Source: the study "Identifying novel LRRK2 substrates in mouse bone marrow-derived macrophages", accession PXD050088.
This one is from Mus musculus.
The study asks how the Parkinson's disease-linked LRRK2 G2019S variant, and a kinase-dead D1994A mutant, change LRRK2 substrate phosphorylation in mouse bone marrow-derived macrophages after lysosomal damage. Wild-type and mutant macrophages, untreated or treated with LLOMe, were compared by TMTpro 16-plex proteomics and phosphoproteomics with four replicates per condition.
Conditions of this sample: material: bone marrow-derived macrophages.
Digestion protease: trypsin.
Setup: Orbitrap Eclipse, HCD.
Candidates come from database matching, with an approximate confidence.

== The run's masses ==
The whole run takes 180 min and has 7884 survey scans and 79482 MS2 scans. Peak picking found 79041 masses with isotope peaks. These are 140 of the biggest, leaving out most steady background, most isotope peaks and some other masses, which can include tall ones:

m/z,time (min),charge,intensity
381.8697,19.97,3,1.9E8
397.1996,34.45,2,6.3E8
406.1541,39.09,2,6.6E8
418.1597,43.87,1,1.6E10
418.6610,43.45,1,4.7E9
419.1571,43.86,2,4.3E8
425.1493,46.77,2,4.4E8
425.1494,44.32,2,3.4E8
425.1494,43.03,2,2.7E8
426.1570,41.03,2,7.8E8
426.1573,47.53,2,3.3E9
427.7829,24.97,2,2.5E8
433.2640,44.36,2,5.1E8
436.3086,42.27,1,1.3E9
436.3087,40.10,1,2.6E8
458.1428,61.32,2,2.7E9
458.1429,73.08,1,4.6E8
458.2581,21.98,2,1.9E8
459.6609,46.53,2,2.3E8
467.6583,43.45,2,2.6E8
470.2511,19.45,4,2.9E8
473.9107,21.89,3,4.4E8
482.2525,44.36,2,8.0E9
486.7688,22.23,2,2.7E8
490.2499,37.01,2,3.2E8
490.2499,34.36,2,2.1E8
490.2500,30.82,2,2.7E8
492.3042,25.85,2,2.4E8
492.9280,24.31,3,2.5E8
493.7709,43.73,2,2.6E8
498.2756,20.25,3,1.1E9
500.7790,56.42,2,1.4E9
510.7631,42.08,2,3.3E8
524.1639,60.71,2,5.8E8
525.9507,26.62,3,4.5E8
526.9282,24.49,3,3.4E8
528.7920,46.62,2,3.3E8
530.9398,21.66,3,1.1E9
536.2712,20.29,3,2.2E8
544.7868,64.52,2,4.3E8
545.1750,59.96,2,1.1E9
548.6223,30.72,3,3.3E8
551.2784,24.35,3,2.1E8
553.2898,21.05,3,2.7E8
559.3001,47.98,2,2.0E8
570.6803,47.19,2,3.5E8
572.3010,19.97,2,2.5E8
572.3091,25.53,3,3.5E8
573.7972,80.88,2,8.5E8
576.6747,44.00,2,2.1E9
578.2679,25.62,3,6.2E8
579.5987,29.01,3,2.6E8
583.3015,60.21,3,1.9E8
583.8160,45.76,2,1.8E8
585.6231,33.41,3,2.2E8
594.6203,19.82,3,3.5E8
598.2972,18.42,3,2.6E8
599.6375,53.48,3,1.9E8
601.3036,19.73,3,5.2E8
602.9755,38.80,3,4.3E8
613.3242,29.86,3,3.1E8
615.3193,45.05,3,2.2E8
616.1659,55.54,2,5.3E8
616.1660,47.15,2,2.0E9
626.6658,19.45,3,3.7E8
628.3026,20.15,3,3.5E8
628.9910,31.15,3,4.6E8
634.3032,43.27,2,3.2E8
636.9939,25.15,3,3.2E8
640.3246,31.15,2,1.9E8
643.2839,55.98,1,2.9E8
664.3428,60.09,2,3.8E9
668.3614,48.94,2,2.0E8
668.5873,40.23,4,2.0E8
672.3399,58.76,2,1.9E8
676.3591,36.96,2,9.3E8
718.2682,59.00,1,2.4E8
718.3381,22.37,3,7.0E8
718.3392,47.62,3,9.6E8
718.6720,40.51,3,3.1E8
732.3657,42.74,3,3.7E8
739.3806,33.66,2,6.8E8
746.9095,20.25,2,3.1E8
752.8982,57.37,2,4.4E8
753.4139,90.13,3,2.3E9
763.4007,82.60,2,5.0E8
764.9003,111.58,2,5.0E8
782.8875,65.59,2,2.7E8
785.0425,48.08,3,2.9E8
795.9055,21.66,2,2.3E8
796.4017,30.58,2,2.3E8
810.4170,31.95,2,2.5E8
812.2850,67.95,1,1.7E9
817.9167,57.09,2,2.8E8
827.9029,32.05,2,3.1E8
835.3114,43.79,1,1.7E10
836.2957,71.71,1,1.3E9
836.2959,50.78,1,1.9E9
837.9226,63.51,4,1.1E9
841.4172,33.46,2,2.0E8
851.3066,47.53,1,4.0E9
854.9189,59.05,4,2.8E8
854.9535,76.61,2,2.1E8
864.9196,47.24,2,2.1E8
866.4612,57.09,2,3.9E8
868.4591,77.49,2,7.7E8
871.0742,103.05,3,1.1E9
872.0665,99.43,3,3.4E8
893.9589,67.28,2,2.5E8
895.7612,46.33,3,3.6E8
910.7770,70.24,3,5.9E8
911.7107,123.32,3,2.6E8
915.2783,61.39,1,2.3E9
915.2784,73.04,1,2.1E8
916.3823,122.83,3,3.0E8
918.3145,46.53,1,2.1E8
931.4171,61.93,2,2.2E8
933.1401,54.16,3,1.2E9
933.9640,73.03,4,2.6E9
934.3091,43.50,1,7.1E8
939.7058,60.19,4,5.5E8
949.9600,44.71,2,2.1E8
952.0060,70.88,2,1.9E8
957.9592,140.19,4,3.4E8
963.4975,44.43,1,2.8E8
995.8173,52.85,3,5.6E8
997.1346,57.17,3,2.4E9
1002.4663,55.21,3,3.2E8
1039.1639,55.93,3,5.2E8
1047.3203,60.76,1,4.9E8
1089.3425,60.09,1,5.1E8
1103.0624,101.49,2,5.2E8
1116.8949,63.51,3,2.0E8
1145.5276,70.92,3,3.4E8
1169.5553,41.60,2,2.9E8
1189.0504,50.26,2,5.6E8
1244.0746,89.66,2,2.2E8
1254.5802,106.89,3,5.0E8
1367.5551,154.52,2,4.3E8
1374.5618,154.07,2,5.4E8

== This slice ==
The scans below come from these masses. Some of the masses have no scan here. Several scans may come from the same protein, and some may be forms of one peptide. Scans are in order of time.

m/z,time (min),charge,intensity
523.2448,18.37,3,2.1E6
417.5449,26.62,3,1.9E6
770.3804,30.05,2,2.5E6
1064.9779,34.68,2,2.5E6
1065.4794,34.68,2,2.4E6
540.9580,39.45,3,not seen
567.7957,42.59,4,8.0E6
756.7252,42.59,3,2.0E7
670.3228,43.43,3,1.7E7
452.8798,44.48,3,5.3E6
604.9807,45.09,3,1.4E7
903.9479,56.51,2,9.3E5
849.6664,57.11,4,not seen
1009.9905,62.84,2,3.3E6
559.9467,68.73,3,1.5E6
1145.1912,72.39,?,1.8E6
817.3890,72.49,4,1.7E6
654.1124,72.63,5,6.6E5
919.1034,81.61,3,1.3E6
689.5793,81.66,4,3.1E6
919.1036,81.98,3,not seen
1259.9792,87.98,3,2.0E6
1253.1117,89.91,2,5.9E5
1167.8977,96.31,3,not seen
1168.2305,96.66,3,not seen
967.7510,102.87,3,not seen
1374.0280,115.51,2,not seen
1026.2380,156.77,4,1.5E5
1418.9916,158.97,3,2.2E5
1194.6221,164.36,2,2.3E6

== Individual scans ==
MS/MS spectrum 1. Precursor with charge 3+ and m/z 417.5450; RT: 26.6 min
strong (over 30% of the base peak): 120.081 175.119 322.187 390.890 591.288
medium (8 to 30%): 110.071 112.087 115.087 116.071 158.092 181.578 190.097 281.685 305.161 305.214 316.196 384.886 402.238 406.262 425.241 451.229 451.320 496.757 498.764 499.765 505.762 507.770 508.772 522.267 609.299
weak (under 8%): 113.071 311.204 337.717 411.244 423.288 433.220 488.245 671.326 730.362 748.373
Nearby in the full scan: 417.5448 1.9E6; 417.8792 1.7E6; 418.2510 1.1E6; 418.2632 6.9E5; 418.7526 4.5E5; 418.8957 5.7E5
Assignment: (tmtpro)-TRS(ph)AEFR
Probability correct: 95%
Competing matches: none
Source protein: Aldehyde dehydrogenase family 3 member B1 (Aldh3b1, Q80VQ0)
Labelled peaks: 175.12 (y1), 322.19 (y2), 451.23 (y3), 522.27 (y4), 406.26 (b1), 281.69 (b2++), 158.09 (y1-NH3), 305.16 (y2-NH3), 433.22 (y3-H2O), 591.29 (y5-H3PO4), 316.20 (b3-H3PO4++), 384.89 (prec-H3PO4+++), 112.09 (imm R-NH3), 120.08 (imm F), 305.21 (tag ion)

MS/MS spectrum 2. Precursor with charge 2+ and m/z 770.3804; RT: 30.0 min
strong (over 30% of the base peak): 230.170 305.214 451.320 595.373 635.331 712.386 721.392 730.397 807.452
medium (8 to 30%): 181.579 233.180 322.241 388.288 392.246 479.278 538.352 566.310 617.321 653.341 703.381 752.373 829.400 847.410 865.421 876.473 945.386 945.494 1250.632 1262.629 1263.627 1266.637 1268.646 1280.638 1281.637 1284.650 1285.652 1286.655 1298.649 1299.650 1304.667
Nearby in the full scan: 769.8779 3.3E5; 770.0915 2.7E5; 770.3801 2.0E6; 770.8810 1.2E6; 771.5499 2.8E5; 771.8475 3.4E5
Assignment: (tmtpro)-SSSS(ph)PDGSK(tmtpro)
Probability correct: 99%
Competing matches: none
Source protein: Ribonuclease H1 (Rnaseh1, O70338)
Labelled peaks: 451.32 (y1), 538.35 (y2), 595.37 (y3), 807.45 (y5), 392.25 (b1), 479.28 (b2), 566.31 (b3), 945.39 (b6), 876.47 (y6-H3PO4), 635.33 (b4-H3PO4), 847.41 (b6-H3PO4), 721.39 (prec-H3PO4++), 305.21 (tag ion)

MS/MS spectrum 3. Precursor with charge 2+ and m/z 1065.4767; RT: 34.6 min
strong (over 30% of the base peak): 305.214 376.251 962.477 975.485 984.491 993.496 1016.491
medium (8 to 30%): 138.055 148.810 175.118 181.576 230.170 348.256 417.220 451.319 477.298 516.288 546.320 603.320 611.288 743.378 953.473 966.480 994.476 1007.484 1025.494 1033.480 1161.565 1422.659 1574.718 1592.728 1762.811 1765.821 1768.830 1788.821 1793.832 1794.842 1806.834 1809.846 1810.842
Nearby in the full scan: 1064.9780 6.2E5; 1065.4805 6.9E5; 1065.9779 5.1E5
Assignment: (tmtpro)-ATS(ph)SSSSSSGVGM(ox)SVGQGR isolated at M+1
Probability correct: 30%
Competing matches: (tmtpro)-ATSS(ph)SSSSSGVGM(ox)SVGQGR isolated at M+1 (prob. 20%); (tmtpro)-ATSSS(ph)SSSSGVGM(ox)SVGQGR isolated at M+1 (prob. 15%); (tmtpro)-ATSSSS(ph)SSSGVGM(ox)SVGQGR isolated at M+1 (prob. 10%)
The site of the modification is ambiguous.
Source protein: Lamin-B2 (Lmnb2, P21619), if the peptide is right
Labelled peaks, taking the likeliest candidate: 175.12 (y1), 417.22 (y4), 516.29 (y5), 603.32 (y6), 376.25 (b1), 477.30 (b2), 743.38 (y8-CH4SO), 1033.48 (y11-NH3), 546.32 (b3-H3PO4), 348.26 (a1), 305.21 (tag ion)

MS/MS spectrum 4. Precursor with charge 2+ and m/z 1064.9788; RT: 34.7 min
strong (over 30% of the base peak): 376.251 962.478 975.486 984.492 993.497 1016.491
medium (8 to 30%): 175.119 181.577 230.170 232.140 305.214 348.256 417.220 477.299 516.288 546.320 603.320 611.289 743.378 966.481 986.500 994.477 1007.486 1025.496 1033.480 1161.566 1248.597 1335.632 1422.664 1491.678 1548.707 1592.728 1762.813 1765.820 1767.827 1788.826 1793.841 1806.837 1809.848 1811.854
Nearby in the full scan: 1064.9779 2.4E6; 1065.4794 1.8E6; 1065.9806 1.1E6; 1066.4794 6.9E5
Assignment: (tmtpro)-ATS(ph)SSSSSSGVGM(ox)SVGQGR
Probability correct: 30%
Competing matches: (tmtpro)-ATSS(ph)SSSSSGVGM(ox)SVGQGR (prob. 15%); (tmtpro)-ATSSS(ph)SSSSGVGM(ox)SVGQGR (prob. 15%); (tmtpro)-ATSSSS(ph)SSSGVGM(ox)SVGQGR (prob. 10%)
The site of the modification is ambiguous.
Source protein: Lamin-B2 (Lmnb2, P21619), if the peptide is right
Labelled peaks, taking the likeliest candidate: 175.12 (y1), 232.14 (y2), 417.22 (y4), 516.29 (y5), 603.32 (y6), 376.25 (b1), 477.30 (b2), 743.38 (y8-CH4SO), 986.50 (y11-CH4SO), 1033.48 (y11-NH3), 546.32 (b3-H3PO4), 348.26 (a1), 305.21 (tag ion)

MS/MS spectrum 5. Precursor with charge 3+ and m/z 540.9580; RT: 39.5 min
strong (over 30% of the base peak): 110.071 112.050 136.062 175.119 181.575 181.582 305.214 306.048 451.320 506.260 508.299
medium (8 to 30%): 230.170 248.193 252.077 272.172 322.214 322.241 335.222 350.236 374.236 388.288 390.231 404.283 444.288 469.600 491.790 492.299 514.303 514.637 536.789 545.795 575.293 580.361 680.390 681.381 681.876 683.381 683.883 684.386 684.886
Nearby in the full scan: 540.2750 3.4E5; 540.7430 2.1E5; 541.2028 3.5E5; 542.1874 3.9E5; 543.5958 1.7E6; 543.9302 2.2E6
Assignment: not identified

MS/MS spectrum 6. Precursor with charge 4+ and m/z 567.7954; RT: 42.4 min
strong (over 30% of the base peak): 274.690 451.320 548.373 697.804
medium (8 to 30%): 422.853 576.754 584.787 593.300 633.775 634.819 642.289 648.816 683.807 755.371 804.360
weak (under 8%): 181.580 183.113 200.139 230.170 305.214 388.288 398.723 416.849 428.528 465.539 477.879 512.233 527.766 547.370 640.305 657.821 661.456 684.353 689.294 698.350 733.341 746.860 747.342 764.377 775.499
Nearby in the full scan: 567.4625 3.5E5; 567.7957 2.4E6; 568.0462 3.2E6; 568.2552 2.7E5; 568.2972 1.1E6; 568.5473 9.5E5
Assignment: (tmtpro)-HRS(ph)EEENQVNLPK(tmtpro)
Probability correct: 99%
Competing matches: none
Source protein: GTP cyclohydrolase 1 (Gch1, Q05915)
Labelled peaks: 451.32 (y1), 548.37 (y2), 274.69 (y2++), 661.46 (y3), 775.50 (y4), 512.23 (b5++), 576.75 (b6++), 633.78 (b7++), 422.85 (b7+++), 697.80 (b8++), 465.54 (b8+++), 747.34 (b9++), 804.36 (b10++), 398.72 (b4-H3PO4++), 527.77 (b6-H3PO4++), 584.79 (b7-H3PO4++), 648.82 (b8-H3PO4++), 689.29 (b8-NH3++), 698.35 (b9-H3PO4++), 755.37 (b10-H3PO4++), 305.21 (tag ion)

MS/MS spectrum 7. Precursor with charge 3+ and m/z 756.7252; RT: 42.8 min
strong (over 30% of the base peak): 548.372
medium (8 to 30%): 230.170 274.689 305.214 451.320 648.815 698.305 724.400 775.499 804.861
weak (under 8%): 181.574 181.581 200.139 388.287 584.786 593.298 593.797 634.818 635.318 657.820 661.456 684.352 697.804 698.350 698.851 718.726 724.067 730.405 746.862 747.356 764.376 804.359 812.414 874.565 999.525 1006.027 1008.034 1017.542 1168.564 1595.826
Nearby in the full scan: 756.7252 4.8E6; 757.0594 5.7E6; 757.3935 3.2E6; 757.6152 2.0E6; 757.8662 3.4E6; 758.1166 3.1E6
Same neutral mass as scan 6, at another charge and at about the same time. Shared peaks include that scan's b8++, b10++, y1, y2, y2++, y3 and y4.
Assignment: (tmtpro)-HRS(ph)EEENQVNLPK(tmtpro)
Probability correct: 99%
Competing matches: none
Source protein: GTP cyclohydrolase 1 (Gch1, Q05915)
Labelled peaks: 451.32 (y1), 548.37 (y2), 274.69 (y2++), 661.46 (y3), 775.50 (y4), 874.57 (y5), 697.80 (b8++), 804.36 (b10++), 747.36 (b3-H2O), 1168.56 (b7-H3PO4), 584.79 (b7-H3PO4++), 648.82 (b8-H3PO4++), 698.35 (b9-H3PO4++), 724.07 (prec-H3PO4+++), 305.21 (tag ion), 698.31 (b8++ isotope), 698.85 (b9-H3PO4++ isotope), 724.40 (prec-H3PO4+++ isotope), 804.86 (b10++ isotope)

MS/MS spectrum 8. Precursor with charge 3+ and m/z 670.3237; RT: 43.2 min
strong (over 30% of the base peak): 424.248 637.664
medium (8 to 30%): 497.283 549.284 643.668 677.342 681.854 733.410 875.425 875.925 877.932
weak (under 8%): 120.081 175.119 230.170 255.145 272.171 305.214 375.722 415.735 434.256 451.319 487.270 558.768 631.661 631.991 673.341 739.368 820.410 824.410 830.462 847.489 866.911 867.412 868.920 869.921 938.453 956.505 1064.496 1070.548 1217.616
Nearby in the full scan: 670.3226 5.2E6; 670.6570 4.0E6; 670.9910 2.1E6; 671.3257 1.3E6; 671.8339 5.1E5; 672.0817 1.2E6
Assignment: (tmtpro)-EDQFNGS(ph)PPRPQPR
Probability correct: 99%
Competing matches: none
Source protein: Protein virilizer homolog (Virma, A2AIV2)
Labelled peaks: 175.12 (y1), 272.17 (y2), 497.28 (y4), 375.72 (y6++), 847.49 (y7), 424.25 (y7++), 434.26 (b1), 549.28 (b2), 677.34 (b3), 824.41 (b4), 938.45 (b5), 255.15 (y2-NH3), 733.41 (y6-NH3), 830.46 (y7-NH3), 415.74 (y7-NH3++), 487.27 (y9-H3PO4++), 681.85 (y12-H3PO4++), 739.37 (y13-H3PO4++), 1064.50 (b7-H3PO4), 820.41 (b12-H3PO4++), 637.66 (prec-H3PO4+++), 120.08 (imm F), 305.21 (tag ion)

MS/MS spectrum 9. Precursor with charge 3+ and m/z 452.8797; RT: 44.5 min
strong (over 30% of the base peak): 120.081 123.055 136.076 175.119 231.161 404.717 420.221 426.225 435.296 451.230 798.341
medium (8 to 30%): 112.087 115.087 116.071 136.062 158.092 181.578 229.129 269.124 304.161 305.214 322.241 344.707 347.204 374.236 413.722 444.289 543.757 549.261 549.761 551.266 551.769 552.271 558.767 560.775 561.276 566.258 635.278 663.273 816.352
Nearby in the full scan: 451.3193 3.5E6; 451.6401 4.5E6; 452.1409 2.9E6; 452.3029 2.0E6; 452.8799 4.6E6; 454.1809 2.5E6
Assignment: (tmtpro)-RYS(ph)DFER
Probability correct: 99%
Competing matches: none
Source protein: Sorting nexin-20 (Snx20, Q9D2Y5) (or a close relative)
Labelled peaks: 175.12 (y1), 304.16 (y2), 451.23 (y3), 566.26 (y4), 231.16 (b1++), 158.09 (y1-NH3), 635.28 (y5-H3PO4), 798.34 (y6-H3PO4), 347.20 (b3-H3PO4++), 404.72 (b4-H3PO4++), 420.22 (prec-H3PO4+++), 112.09 (imm R-NH3), 120.08 (imm F), 136.08 (imm Y), 305.21 (tag ion)

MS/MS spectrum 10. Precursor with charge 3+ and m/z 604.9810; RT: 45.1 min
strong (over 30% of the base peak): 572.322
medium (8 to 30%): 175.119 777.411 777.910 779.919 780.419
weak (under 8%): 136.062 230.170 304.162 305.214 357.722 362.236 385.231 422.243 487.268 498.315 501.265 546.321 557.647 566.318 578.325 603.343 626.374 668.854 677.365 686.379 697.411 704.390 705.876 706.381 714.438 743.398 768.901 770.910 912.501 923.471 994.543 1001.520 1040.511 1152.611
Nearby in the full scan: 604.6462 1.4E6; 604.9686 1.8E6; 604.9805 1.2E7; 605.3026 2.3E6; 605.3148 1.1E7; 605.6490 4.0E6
Assignment: (tmtpro)-GPSGTVS(ph)EAQLARR
Probability correct: 98%
Competing matches: none
Source protein: Myoferlin (Myof, Q69ZN7)
Labelled peaks: 175.12 (y1), 714.44 (y6), 357.72 (y6++), 422.24 (y7++), 362.24 (b1), 546.32 (b3), 603.34 (b4), 704.39 (b5), 385.23 (y3-NH3), 498.32 (y4-NH3), 626.37 (y5-NH3), 697.41 (y6-NH3), 912.50 (y8-H3PO4), 677.37 (y13-H3PO4++), 686.38 (b5-H2O), 1001.52 (b8-H3PO4), 572.32 (prec-H3PO4+++), 305.21 (tag ion)

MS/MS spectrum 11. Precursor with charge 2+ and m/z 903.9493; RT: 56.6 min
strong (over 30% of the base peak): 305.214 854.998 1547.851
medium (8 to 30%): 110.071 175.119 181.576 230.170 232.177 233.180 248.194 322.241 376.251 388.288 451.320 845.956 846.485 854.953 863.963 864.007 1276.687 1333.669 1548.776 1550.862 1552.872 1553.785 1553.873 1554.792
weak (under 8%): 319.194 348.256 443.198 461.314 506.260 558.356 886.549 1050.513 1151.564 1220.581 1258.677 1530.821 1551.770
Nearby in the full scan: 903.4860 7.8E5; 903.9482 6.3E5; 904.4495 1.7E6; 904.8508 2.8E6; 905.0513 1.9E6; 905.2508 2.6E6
Assignment: (tmtpro)-ALS(ph)TTSTSTINGNR
Probability correct: 90%
Competing matches: none
Source protein: Cerebral cavernous malformations protein 2 homolog (Ccm2, Q8K2Y9)
Labelled peaks: 175.12 (y1), 1050.51 (y10), 1151.56 (y11), 376.25 (b1), 443.20 (y4-NH3), 1220.58 (y12-H3PO4), 1333.67 (y13-H3PO4), 558.36 (b3-H3PO4), 348.26 (a1), 854.95 (prec-H3PO4++), 305.21 (tag ion)

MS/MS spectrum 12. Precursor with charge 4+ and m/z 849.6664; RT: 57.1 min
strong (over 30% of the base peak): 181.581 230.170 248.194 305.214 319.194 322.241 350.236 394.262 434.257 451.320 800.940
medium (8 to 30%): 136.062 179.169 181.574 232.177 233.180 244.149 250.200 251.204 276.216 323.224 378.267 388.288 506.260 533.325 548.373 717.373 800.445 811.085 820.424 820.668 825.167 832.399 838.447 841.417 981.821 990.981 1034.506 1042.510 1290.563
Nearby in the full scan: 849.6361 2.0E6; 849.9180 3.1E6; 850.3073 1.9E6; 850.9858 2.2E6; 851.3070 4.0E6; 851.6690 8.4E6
Assignment: unknown

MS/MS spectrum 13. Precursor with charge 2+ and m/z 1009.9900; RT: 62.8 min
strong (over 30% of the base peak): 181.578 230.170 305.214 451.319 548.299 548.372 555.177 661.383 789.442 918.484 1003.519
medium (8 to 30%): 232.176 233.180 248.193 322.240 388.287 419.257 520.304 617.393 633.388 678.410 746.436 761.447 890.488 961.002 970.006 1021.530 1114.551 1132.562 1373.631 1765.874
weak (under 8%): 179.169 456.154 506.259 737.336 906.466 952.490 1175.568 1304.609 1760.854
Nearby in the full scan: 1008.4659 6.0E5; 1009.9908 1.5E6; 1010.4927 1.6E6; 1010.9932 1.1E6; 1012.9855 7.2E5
Assignment: (tmtpro)-NELQEPC(cam)ES(ph)PK(tmtpro)
Probability correct: 99%
Competing matches: none
Source protein: Pre-mRNA cleavage complex 2 protein Pcf11 (Pcf11, G3X9Z4)
Labelled peaks: 451.32 (y1), 548.37 (y2), 419.26 (b1), 548.30 (b2), 661.38 (b3), 789.44 (b4), 918.48 (b5), 1175.57 (b7), 1304.61 (b8), 617.39 (y3-H3PO4), 746.44 (y4-H3PO4), 906.47 (y5-H3PO4), 1003.52 (y6-H3PO4), 1132.56 (y7-H3PO4), 1373.63 (b9-H3PO4), 520.30 (a2), 633.39 (a3), 761.45 (a4), 890.49 (a5), 961.00 (prec-H3PO4++), 305.21 (tag ion)

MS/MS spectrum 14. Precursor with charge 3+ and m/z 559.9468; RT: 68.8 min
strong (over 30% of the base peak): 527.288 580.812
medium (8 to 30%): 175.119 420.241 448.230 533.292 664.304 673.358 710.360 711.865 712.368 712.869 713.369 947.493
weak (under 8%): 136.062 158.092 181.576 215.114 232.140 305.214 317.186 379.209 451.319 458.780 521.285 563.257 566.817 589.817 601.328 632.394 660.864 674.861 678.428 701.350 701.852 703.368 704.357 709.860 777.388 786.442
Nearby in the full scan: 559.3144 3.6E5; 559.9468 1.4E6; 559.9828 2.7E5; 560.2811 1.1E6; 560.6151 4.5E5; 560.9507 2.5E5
Assignment: (tmtpro)-DGRGIITDS(ph)FGR
Probability correct: 99%
Competing matches: none
Source protein: Cerebral cavernous malformations protein 2 homolog (Ccm2, Q8K2Y9)
Labelled peaks: 175.12 (y1), 232.14 (y2), 379.21 (y3), 420.24 (b1), 317.19 (b3++), 458.78 (b6++), 566.82 (b8++), 158.09 (y1-NH3), 215.11 (y2-NH3), 448.23 (y4-H3PO4), 563.26 (y5-H3PO4), 664.30 (y6-H3PO4), 777.39 (y7-H3PO4), 947.49 (y9-H3PO4), 580.81 (y11-H3PO4++), 673.36 (b4-NH3), 786.44 (b5-NH3), 601.33 (b9-H3PO4++), 674.86 (b10-H3PO4++), 703.37 (b11-H3PO4++), 527.29 (prec-H3PO4+++), 305.21 (tag ion)

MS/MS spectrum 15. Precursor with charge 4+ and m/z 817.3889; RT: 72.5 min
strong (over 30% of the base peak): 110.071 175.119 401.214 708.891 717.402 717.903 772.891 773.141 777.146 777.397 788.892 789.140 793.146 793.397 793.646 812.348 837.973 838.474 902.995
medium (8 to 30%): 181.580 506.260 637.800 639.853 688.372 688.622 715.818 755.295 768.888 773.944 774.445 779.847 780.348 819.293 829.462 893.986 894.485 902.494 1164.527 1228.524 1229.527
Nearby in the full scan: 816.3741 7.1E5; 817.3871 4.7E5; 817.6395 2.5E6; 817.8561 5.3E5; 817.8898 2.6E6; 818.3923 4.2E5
Assignment: (ac)-M(ox)DDQRDLIS(ph)NHEQLPILGNRPREPER
Probability correct: 90%
Competing matches: none
Source protein: H-2 class II histocompatibility antigen gamma chain (Cd74, P04441)
Labelled peaks: 175.12 (y1), 401.21 (y3), 717.40 (y12++), 773.94 (y13++), 837.97 (y14++), 902.49 (y15++), 819.29 (b6), 1164.53 (b19++), 708.89 (y12-NH3++), 829.46 (y14-NH3++), 893.99 (y15-NH3++), 755.30 (b6-CH4SO), 1228.52 (b10-H3PO4), 110.07 (imm H), 717.90 (y12++ isotope), 774.45 (y13++ isotope), 838.47 (y14++ isotope), 894.49 (y15-NH3++ isotope), 903.00 (y15++ isotope), 1229.53 (b10-H3PO4 isotope)

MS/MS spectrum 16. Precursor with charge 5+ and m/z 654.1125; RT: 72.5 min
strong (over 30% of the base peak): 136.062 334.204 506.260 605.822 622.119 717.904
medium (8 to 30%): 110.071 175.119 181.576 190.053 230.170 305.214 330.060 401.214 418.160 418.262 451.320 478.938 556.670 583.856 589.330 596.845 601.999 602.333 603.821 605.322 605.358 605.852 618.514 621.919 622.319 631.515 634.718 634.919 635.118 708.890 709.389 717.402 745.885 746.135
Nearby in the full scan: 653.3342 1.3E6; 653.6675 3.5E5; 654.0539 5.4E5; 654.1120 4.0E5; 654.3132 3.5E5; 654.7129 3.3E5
The same neutral mass as scan 15, at another charge and at about the same time. Shared peaks include scan 15's y1, y3 and y12++.
Assignment: (ac)-M(ox)DDQRDLIS(ph)NHEQLPILGNRPREPER
Probability correct: 60%
Competing matches: none
Source protein: H-2 class II histocompatibility antigen gamma chain (Cd74, P04441), if the peptide is right
Labelled peaks: 175.12 (y1), 401.21 (y3), 717.40 (y12++), 602.00 (y15+++), 190.05 (b1), 603.82 (y10-NH3++), 708.89 (y12-NH3++), 110.07 (imm H), 602.33 (y15+++ isotope), 709.39 (y12-NH3++ isotope), 717.90 (y12++ isotope)

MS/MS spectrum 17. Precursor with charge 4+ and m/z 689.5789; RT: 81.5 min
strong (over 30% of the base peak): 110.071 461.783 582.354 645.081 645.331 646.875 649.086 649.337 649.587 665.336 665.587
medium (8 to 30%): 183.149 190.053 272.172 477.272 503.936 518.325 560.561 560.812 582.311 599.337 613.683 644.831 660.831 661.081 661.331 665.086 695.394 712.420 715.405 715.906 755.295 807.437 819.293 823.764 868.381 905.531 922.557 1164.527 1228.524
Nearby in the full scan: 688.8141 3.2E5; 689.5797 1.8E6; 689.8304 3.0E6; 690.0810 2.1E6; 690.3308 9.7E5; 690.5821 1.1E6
Compared with scan 15, this peptide measures about 511.24 Da lighter. Shared peaks include that scan's b6 and b19++. Shifted by that mass, divided by the ion's charge: that scan's y12++ to 461.78 (y8++ here), y13++ to 518.33 (y9++ here), y14++ to 582.35 (y10++ here), y15++ to 646.88 (y11++ here).
Assignment: (ac)-M(ox)DDQRDLIS(ph)NHEQLPILGNRPR
Probability correct: 99%
Competing matches: none
Source protein: H-2 class II histocompatibility antigen gamma chain (Cd74, P04441)
Labelled peaks: 272.17 (y2), 599.34 (y5), 712.42 (y6), 922.56 (y8), 461.78 (y8++), 518.33 (y9++), 582.35 (y10++), 646.88 (y11++), 715.41 (y12++), 477.27 (y12+++), 190.05 (b1), 819.29 (b6), 1164.53 (b19++), 582.31 (y5-NH3), 695.39 (y6-NH3), 905.53 (y8-NH3), 755.30 (b6-CH4SO), 1228.52 (b10-H3PO4), 868.38 (b14-H3PO4++), 665.09 (prec-H3PO4++++), 110.07 (imm H), 665.34 (prec-H3PO4++++ isotope), 665.59 (prec-H3PO4++++ 2nd isotope), 715.91 (y12++ isotope)

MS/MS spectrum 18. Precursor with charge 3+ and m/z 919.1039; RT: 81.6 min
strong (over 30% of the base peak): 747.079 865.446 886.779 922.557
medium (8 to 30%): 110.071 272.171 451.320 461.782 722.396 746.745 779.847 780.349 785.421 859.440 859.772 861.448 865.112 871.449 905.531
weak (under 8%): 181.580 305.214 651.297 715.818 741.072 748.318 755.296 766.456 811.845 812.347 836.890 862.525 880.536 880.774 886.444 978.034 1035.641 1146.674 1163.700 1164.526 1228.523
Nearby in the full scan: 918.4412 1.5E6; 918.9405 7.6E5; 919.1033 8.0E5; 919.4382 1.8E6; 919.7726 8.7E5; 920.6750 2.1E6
The same neutral mass as scan 17, at another charge and at about the same time. The peaks in common include that scan's b19++, y2, y8 and y8++.
Assignment: (ac)-M(ox)DDQRDLIS(ph)NHEQLPILGNRPR
Probability correct: 90%
Competing matches: none
Source protein: H-2 class II histocompatibility antigen gamma chain (Cd74, P04441)
Labelled peaks: 272.17 (y2), 922.56 (y8), 461.78 (y8++), 1035.64 (y9), 1163.70 (y10), 1164.53 (b19++), 905.53 (y8-NH3), 1146.67 (y10-NH3), 755.30 (b6-CH4SO), 1228.52 (b10-H3PO4), 811.85 (b13-H3PO4++), 886.44 (prec-H3PO4+++), 110.07 (imm H), 812.35 (b13-H3PO4++ isotope)

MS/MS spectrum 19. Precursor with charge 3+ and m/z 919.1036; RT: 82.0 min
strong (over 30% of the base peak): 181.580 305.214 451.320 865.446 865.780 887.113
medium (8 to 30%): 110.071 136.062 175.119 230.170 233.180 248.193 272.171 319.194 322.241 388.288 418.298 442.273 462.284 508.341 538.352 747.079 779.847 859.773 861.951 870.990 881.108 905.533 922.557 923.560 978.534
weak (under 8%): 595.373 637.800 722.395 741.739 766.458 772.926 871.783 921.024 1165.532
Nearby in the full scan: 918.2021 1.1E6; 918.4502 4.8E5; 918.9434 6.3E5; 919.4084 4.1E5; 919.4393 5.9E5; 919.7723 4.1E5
Assignment: (ac)-M(ox)DDQRDLIS(ph)NHEQLPILGNRPR
Probability correct: 60%
Competing matches: none
Source protein: H-2 class II histocompatibility antigen gamma chain (Cd74, P04441), if the peptide is right
Labelled peaks: 175.12 (y1), 272.17 (y2), 922.56 (y8), 905.53 (y8-NH3), 110.07 (imm H), 923.56 (y8 isotope)

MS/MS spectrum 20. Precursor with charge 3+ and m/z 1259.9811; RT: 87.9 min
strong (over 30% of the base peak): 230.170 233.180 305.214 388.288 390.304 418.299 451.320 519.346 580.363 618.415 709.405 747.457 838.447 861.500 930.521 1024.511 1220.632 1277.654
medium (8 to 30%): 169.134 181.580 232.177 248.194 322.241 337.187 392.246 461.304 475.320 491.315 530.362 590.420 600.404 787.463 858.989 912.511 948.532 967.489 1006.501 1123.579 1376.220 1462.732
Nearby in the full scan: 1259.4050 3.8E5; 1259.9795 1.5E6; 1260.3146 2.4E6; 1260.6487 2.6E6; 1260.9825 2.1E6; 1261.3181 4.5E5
Assignment: (tmtpro)-LTVENS(ph)PK(tmtpro)QETGITEGQGPVGEEEEK(tmtpro)
Probability correct: 55%
Competing matches: (tmtpro)-LTVENSPK(tmtpro)QET(ph)GITEGQGPVGEEEEK(tmtpro) (prob. 25%); (tmtpro)-LTVENSPK(tmtpro)QETGIT(ph)EGQGPVGEEEEK(tmtpro) (prob. 20%)
The site of the modification is ambiguous.
Source protein: Density-regulated protein (Denr, Q9CQJ6)
Labelled peaks, taking the likeliest candidate: 451.32 (y1), 580.36 (y2), 709.41 (y3), 838.45 (y4), 967.49 (y5), 1024.51 (y6), 1123.58 (y7), 1220.63 (y8), 1277.65 (y9), 1462.73 (y11), 418.30 (b1), 519.35 (b2), 618.42 (b3), 747.46 (b4), 861.50 (b5), 1006.50 (y6-H2O), 600.40 (b3-H2O), 930.52 (b6-H3PO4), 858.99 (b10-H3PO4++), 390.30 (a1), 590.42 (a3), 530.36 (internal PK(tmtpro)), 787.46 (internal PK(tmtpro)QE), 305.21 (tag ion)

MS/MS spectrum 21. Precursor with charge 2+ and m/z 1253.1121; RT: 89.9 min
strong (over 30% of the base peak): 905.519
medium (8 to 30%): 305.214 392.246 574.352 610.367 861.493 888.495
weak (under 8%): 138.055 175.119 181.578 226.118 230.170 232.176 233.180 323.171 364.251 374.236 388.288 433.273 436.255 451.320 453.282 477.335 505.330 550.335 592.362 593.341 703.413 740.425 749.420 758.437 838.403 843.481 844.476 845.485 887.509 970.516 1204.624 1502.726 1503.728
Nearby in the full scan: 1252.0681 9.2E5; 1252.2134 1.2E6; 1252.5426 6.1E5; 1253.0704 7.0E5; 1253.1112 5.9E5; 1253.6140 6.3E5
Assignment: (tmtpro)-SLS(ph)PSPDSSTAADPPTPPQLR
Probability correct: 45%
Competing matches: (tmtpro)-SLSPS(ph)PDSSTAADPPTPPQLR (prob. 45%)
The site of the modification is ambiguous.
Source protein: Pleckstrin homology domain containing, family A member 5 (Plekha5, E9Q6H8)
Labelled peaks, taking the likeliest candidate: 175.12 (y1), 610.37 (y5), 905.52 (y8), 392.25 (b1), 505.33 (b2), 593.34 (y5-NH3), 887.51 (y8-H2O), 888.50 (y8-NH3), 574.35 (b3-H3PO4), 758.44 (b5-H3PO4), 838.40 (b5-H2O), 970.52 (b7-H3PO4), 1502.73 (b13-H3PO4), 364.25 (a1), 477.34 (a2), 226.12 (internal PQ), 323.17 (internal PPQ), 436.26 (internal PPQL), 305.21 (tag ion), 1503.73 (b13-H3PO4 isotope)

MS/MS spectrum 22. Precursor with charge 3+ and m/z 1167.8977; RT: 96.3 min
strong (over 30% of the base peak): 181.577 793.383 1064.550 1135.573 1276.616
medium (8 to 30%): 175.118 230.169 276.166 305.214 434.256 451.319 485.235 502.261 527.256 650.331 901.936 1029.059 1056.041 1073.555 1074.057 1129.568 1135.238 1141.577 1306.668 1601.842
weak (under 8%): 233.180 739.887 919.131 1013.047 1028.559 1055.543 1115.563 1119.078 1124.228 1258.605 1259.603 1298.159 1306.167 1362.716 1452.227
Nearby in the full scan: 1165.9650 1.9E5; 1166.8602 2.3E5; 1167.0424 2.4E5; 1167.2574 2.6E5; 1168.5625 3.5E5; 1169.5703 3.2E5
Assignment: (tmtpro)-ETDRLINSELGS(ph)PSRADPLSADYQPETR
Probability correct: 85%
Competing matches: none
Source protein: Heparan-alpha-glucosaminide N-acetyltransferase (Hgsnat, Q3UDW8)
Labelled peaks: 175.12 (y1), 276.17 (y2), 502.26 (y4), 793.38 (y6), 1276.62 (y11), 901.94 (y16++), 434.26 (b1), 650.33 (b3), 1362.72 (b9), 485.24 (y4-NH3), 1258.61 (y11-H2O), 1601.84 (b12-H3PO4), 1064.55 (b17-H3PO4++), 1306.17 (b22-H3PO4++), 1135.24 (prec-H3PO4+++), 527.26 (internal PSRAD), 305.21 (tag ion), 1259.60 (y11-H2O isotope), 1306.67 (b22-H3PO4++ isotope)

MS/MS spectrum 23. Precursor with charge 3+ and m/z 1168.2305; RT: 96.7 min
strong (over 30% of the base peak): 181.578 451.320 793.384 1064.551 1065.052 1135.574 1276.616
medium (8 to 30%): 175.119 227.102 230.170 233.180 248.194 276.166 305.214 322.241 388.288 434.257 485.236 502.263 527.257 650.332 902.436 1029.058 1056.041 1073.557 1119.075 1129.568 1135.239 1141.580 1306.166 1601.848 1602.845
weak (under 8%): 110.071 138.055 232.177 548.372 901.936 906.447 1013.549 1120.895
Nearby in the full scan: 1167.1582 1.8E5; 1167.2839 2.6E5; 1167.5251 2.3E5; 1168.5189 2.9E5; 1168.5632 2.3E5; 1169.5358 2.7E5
Assignment: (tmtpro)-ETDRLINSELGS(ph)PSRADPLSADYQPETR isolated at M+1
Probability correct: 70%
Competing matches: (tmtpro)-ETDRLINS(ph)ELGSPSRADPLSADYQPETR isolated at M+1 (prob. 15%)
The site of the modification is ambiguous.
Source protein: Heparan-alpha-glucosaminide N-acetyltransferase (Hgsnat, Q3UDW8)
Labelled peaks, taking the likeliest candidate: 175.12 (y1), 276.17 (y2), 502.26 (y4), 793.38 (y6), 1276.62 (y11), 901.94 (y16++), 434.26 (b1), 650.33 (b3), 485.24 (y4-NH3), 1601.85 (b12-H3PO4), 1064.55 (b17-H3PO4++), 1306.17 (b22-H3PO4++), 1135.24 (prec-H3PO4+++), 527.26 (internal PSRAD), 305.21 (tag ion), 902.44 (y16++ isotope), 1065.05 (b17-H3PO4++ isotope), 1135.57 (prec-H3PO4+++ isotope), 1602.85 (b12-H3PO4 isotope)

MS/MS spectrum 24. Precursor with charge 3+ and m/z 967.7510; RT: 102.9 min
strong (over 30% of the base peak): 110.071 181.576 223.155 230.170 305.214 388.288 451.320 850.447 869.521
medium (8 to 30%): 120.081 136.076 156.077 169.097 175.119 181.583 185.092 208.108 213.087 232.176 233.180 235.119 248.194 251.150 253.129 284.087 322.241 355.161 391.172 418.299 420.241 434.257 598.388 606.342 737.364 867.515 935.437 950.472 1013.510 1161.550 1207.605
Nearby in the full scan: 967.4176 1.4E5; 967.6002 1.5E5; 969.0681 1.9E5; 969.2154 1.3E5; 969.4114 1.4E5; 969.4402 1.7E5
Assignment: (tmtpro)-TSEDLYLQFATSRC(cam)ETDC(cam)S(ph)PH
Probability correct: 85%
Competing matches: none
Source protein: Isoform 3 of Motile sperm domain-containing protein 2 (Mospd2, Q9CWP6-3)
Labelled peaks: 156.08 (y1), 253.13 (y2), 737.36 (b4), 850.45 (b5), 1013.51 (b6), 1161.55 (b17++), 235.12 (y2-H2O), 110.07 (imm H), 120.08 (imm F), 136.08 (imm Y), 305.21 (tag ion)

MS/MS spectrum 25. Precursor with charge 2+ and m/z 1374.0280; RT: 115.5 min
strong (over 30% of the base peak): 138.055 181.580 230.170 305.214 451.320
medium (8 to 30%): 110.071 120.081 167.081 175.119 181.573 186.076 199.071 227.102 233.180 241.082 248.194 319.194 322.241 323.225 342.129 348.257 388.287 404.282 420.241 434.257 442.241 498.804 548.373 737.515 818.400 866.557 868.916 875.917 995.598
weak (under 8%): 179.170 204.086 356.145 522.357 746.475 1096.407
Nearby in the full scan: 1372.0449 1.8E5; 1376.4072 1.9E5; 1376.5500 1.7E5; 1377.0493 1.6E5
Assignment: unidentified

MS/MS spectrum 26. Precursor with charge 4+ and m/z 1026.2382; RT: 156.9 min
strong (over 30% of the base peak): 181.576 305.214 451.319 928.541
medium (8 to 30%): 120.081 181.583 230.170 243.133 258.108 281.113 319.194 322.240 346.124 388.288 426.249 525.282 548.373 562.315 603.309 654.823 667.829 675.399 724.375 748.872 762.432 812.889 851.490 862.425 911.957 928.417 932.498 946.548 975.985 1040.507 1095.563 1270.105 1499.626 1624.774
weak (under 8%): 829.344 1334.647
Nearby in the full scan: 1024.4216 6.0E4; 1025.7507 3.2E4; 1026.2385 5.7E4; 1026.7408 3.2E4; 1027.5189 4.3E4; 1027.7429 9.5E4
Assignment: (tmtpro)-QELSTS(ph)YQELSEELEQVVENSEQADERDK(tmtpro) isolated at M+1
Probability correct: 40%
Competing matches: (tmtpro)-QELST(ph)SYQELSEELEQVVENSEQADERDK(tmtpro) isolated at M+1 (prob. 30%); (tmtpro)-QELSTSYQELS(ph)EELEQVVENSEQADERDK(tmtpro) isolated at M+1 (prob. 15%)
The site of the modification is ambiguous.
Source protein: Proton-activated chloride channel (Pacc1, Q9D771)
Labelled peaks, taking the likeliest candidate: 451.32 (y1), 851.49 (y4), 426.25 (y4++), 1624.77 (y11), 812.89 (y11++), 862.43 (y12++), 911.96 (y13++), 975.99 (y14++), 1040.51 (y15++), 562.32 (b2), 675.40 (b3), 762.43 (b4), 932.50 (b6-H3PO4), 1095.56 (b7-H3PO4), 346.12 (internal SEE), 305.21 (tag ion)

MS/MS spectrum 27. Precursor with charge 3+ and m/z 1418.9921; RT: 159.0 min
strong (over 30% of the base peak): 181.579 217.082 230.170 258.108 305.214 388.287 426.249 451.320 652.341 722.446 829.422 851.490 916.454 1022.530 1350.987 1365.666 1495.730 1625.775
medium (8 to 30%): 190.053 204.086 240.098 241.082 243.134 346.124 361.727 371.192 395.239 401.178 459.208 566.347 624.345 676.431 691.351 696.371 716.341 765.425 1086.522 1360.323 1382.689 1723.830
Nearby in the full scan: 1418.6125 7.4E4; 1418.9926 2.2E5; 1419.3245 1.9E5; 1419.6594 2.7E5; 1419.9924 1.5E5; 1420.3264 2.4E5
Assignment: (ac)-M(ox)IRQELSTS(ph)YQELSEELEQVVENSEQADERDK(tmtpro)
Probability correct: 40%
Competing matches: (ac)-M(ox)IRQELSTSYQELS(ph)EELEQVVENSEQADERDK(tmtpro) (prob. 20%); (ac)-M(ox)IRQELST(ph)SYQELSEELEQVVENSEQADERDK(tmtpro) (prob. 20%)
The site of the modification is ambiguous.
Source protein: Proton-activated chloride channel (Pacc1, Q9D771), if the peptide is right
Labelled peaks, taking the likeliest candidate: 451.32 (y1), 566.35 (y2), 722.45 (y3), 361.73 (y3++), 851.49 (y4), 426.25 (y4++), 691.35 (y9++), 1495.73 (y10), 1723.83 (y12), 190.05 (b1), 716.34 (b5), 829.42 (b6), 916.45 (b7), 395.24 (b3-CH4SO), 652.34 (b5-CH4SO), 765.43 (b6-CH4SO), 1086.52 (b9-H3PO4), 217.08 (internal SE), 240.10 (internal QE-H2O), 243.13 (internal EL), 258.11 (internal QE), 346.12 (internal SEE), 371.19 (internal QEL), 401.18 (internal DER), 459.21 (internal ELSE), 305.21 (tag ion)

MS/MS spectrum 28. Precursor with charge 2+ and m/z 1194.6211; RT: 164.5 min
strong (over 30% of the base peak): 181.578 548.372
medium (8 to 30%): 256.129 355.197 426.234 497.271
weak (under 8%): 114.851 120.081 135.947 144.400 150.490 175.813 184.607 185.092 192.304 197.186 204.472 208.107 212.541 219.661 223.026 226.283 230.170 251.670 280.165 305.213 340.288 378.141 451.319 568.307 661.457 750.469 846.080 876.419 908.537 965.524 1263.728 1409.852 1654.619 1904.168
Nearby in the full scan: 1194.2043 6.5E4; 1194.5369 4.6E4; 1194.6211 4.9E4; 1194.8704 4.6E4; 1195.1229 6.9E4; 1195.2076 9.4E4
Assignment: (ac)-AAAVAAAGAGEPLS(ph)PEELLPK(tmtpro)
Probability correct: 90%
Competing matches: none
Source protein: Mitochondrial import receptor subunit TOM22 homolog (Tomm22, Q9CPQ3)
Labelled peaks: 451.32 (y1), 548.37 (y2), 661.46 (y3), 185.09 (b2), 256.13 (b3), 355.20 (b4), 426.23 (b5), 497.27 (b6), 568.31 (b7), 378.14 (internal PLS(ph)), 305.21 (tag ion)

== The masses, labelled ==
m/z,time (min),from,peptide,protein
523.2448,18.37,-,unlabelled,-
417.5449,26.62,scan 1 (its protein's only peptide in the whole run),(tmtpro)-TRS(ph)AEFR,Aldh3b1 (rests on one peptide)
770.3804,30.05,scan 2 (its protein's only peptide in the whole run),(tmtpro)-SSSS(ph)PDGSK(tmtpro),Rnaseh1 (rests on one peptide)
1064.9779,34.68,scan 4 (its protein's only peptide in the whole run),(tmtpro)-ATS(ph)SSSSSSGVGM(ox)SVGQGR (only a guess),"Lmnb2, if the peptide is right (rests on one peptide)"
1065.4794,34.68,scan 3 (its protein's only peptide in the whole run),(tmtpro)-ATS(ph)SSSSSSGVGM(ox)SVGQGR isolated at M+1 (only a guess),"Lmnb2, if the peptide is right (rests on one peptide)"
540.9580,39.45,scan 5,unlabelled,-
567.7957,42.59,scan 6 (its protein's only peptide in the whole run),(tmtpro)-HRS(ph)EEENQVNLPK(tmtpro),Gch1 (rests on one peptide)
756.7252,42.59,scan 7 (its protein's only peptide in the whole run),(tmtpro)-HRS(ph)EEENQVNLPK(tmtpro),Gch1 (rests on one peptide)
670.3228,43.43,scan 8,(tmtpro)-EDQFNGS(ph)PPRPQPR,Virma
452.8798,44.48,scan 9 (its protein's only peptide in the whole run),(tmtpro)-RYS(ph)DFER,Snx20 (or a close relative) (rests on one peptide)
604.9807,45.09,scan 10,(tmtpro)-GPSGTVS(ph)EAQLARR,Myof
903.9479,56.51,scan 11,(tmtpro)-ALS(ph)TTSTSTINGNR,Ccm2
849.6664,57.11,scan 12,unlabelled,-
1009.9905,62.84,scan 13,(tmtpro)-NELQEPC(cam)ES(ph)PK(tmtpro),Pcf11
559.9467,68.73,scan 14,(tmtpro)-DGRGIITDS(ph)FGR,Ccm2
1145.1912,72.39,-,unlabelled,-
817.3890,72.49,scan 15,(ac)-M(ox)DDQRDLIS(ph)NHEQLPILGNRPREPER,Cd74
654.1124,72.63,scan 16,(ac)-M(ox)DDQRDLIS(ph)NHEQLPILGNRPREPER (uncertain),"Cd74, if the peptide is right"
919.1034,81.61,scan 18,(ac)-M(ox)DDQRDLIS(ph)NHEQLPILGNRPR,Cd74
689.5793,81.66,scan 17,(ac)-M(ox)DDQRDLIS(ph)NHEQLPILGNRPR,Cd74
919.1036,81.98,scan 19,(ac)-M(ox)DDQRDLIS(ph)NHEQLPILGNRPR (uncertain),"Cd74, if the peptide is right"
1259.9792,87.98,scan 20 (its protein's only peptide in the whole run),(tmtpro)-LTVENS(ph)PK(tmtpro)QETGITEGQGPVGEEEEK(tmtpro) (site uncertain),Denr (rests on one peptide)
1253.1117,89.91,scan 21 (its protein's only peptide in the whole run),(tmtpro)-SLS(ph)PSPDSSTAADPPTPPQLR (site uncertain),Plekha5 (rests on one peptide)
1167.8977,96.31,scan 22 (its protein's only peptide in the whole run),(tmtpro)-ETDRLINSELGS(ph)PSRADPLSADYQPETR,Hgsnat (rests on one peptide)
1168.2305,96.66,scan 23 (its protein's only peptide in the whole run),(tmtpro)-ETDRLINSELGS(ph)PSRADPLSADYQPETR isolated at M+1 (site uncertain),Hgsnat (rests on one peptide)
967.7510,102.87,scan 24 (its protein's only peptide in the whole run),(tmtpro)-TSEDLYLQFATSRC(cam)ETDC(cam)S(ph)PH,Mospd2 (rests on one peptide)
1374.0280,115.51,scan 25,unlabelled,-
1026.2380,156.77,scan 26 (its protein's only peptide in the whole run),(tmtpro)-QELSTS(ph)YQELSEELEQVVENSEQADERDK(tmtpro) isolated at M+1 (site uncertain),Pacc1 (rests on one peptide)
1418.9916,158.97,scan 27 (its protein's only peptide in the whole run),(ac)-M(ox)IRQELSTS(ph)YQELSEELEQVVENSEQADERDK(tmtpro) (only a guess),"Pacc1, if the peptide is right (rests on one peptide)"
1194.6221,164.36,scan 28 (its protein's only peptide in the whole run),(ac)-AAAVAAAGAGEPLS(ph)PEELLPK(tmtpro),Tomm22 (rests on one peptide)

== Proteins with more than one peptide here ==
- Scans 11 and 14: 2 peptides of Cerebral cavernous malformations protein 2 homolog (Ccm2, Q8K2Y9). These scans cover residues 385-396 and 400-413 of its 453 residues.
- Scans 15, 17 and 18: 2 peptides of H-2 class II histocompatibility antigen gamma chain (Cd74, P04441). These scans cover residues 1-26 of its 279 residues. Scans 16 and 19 may belong here too.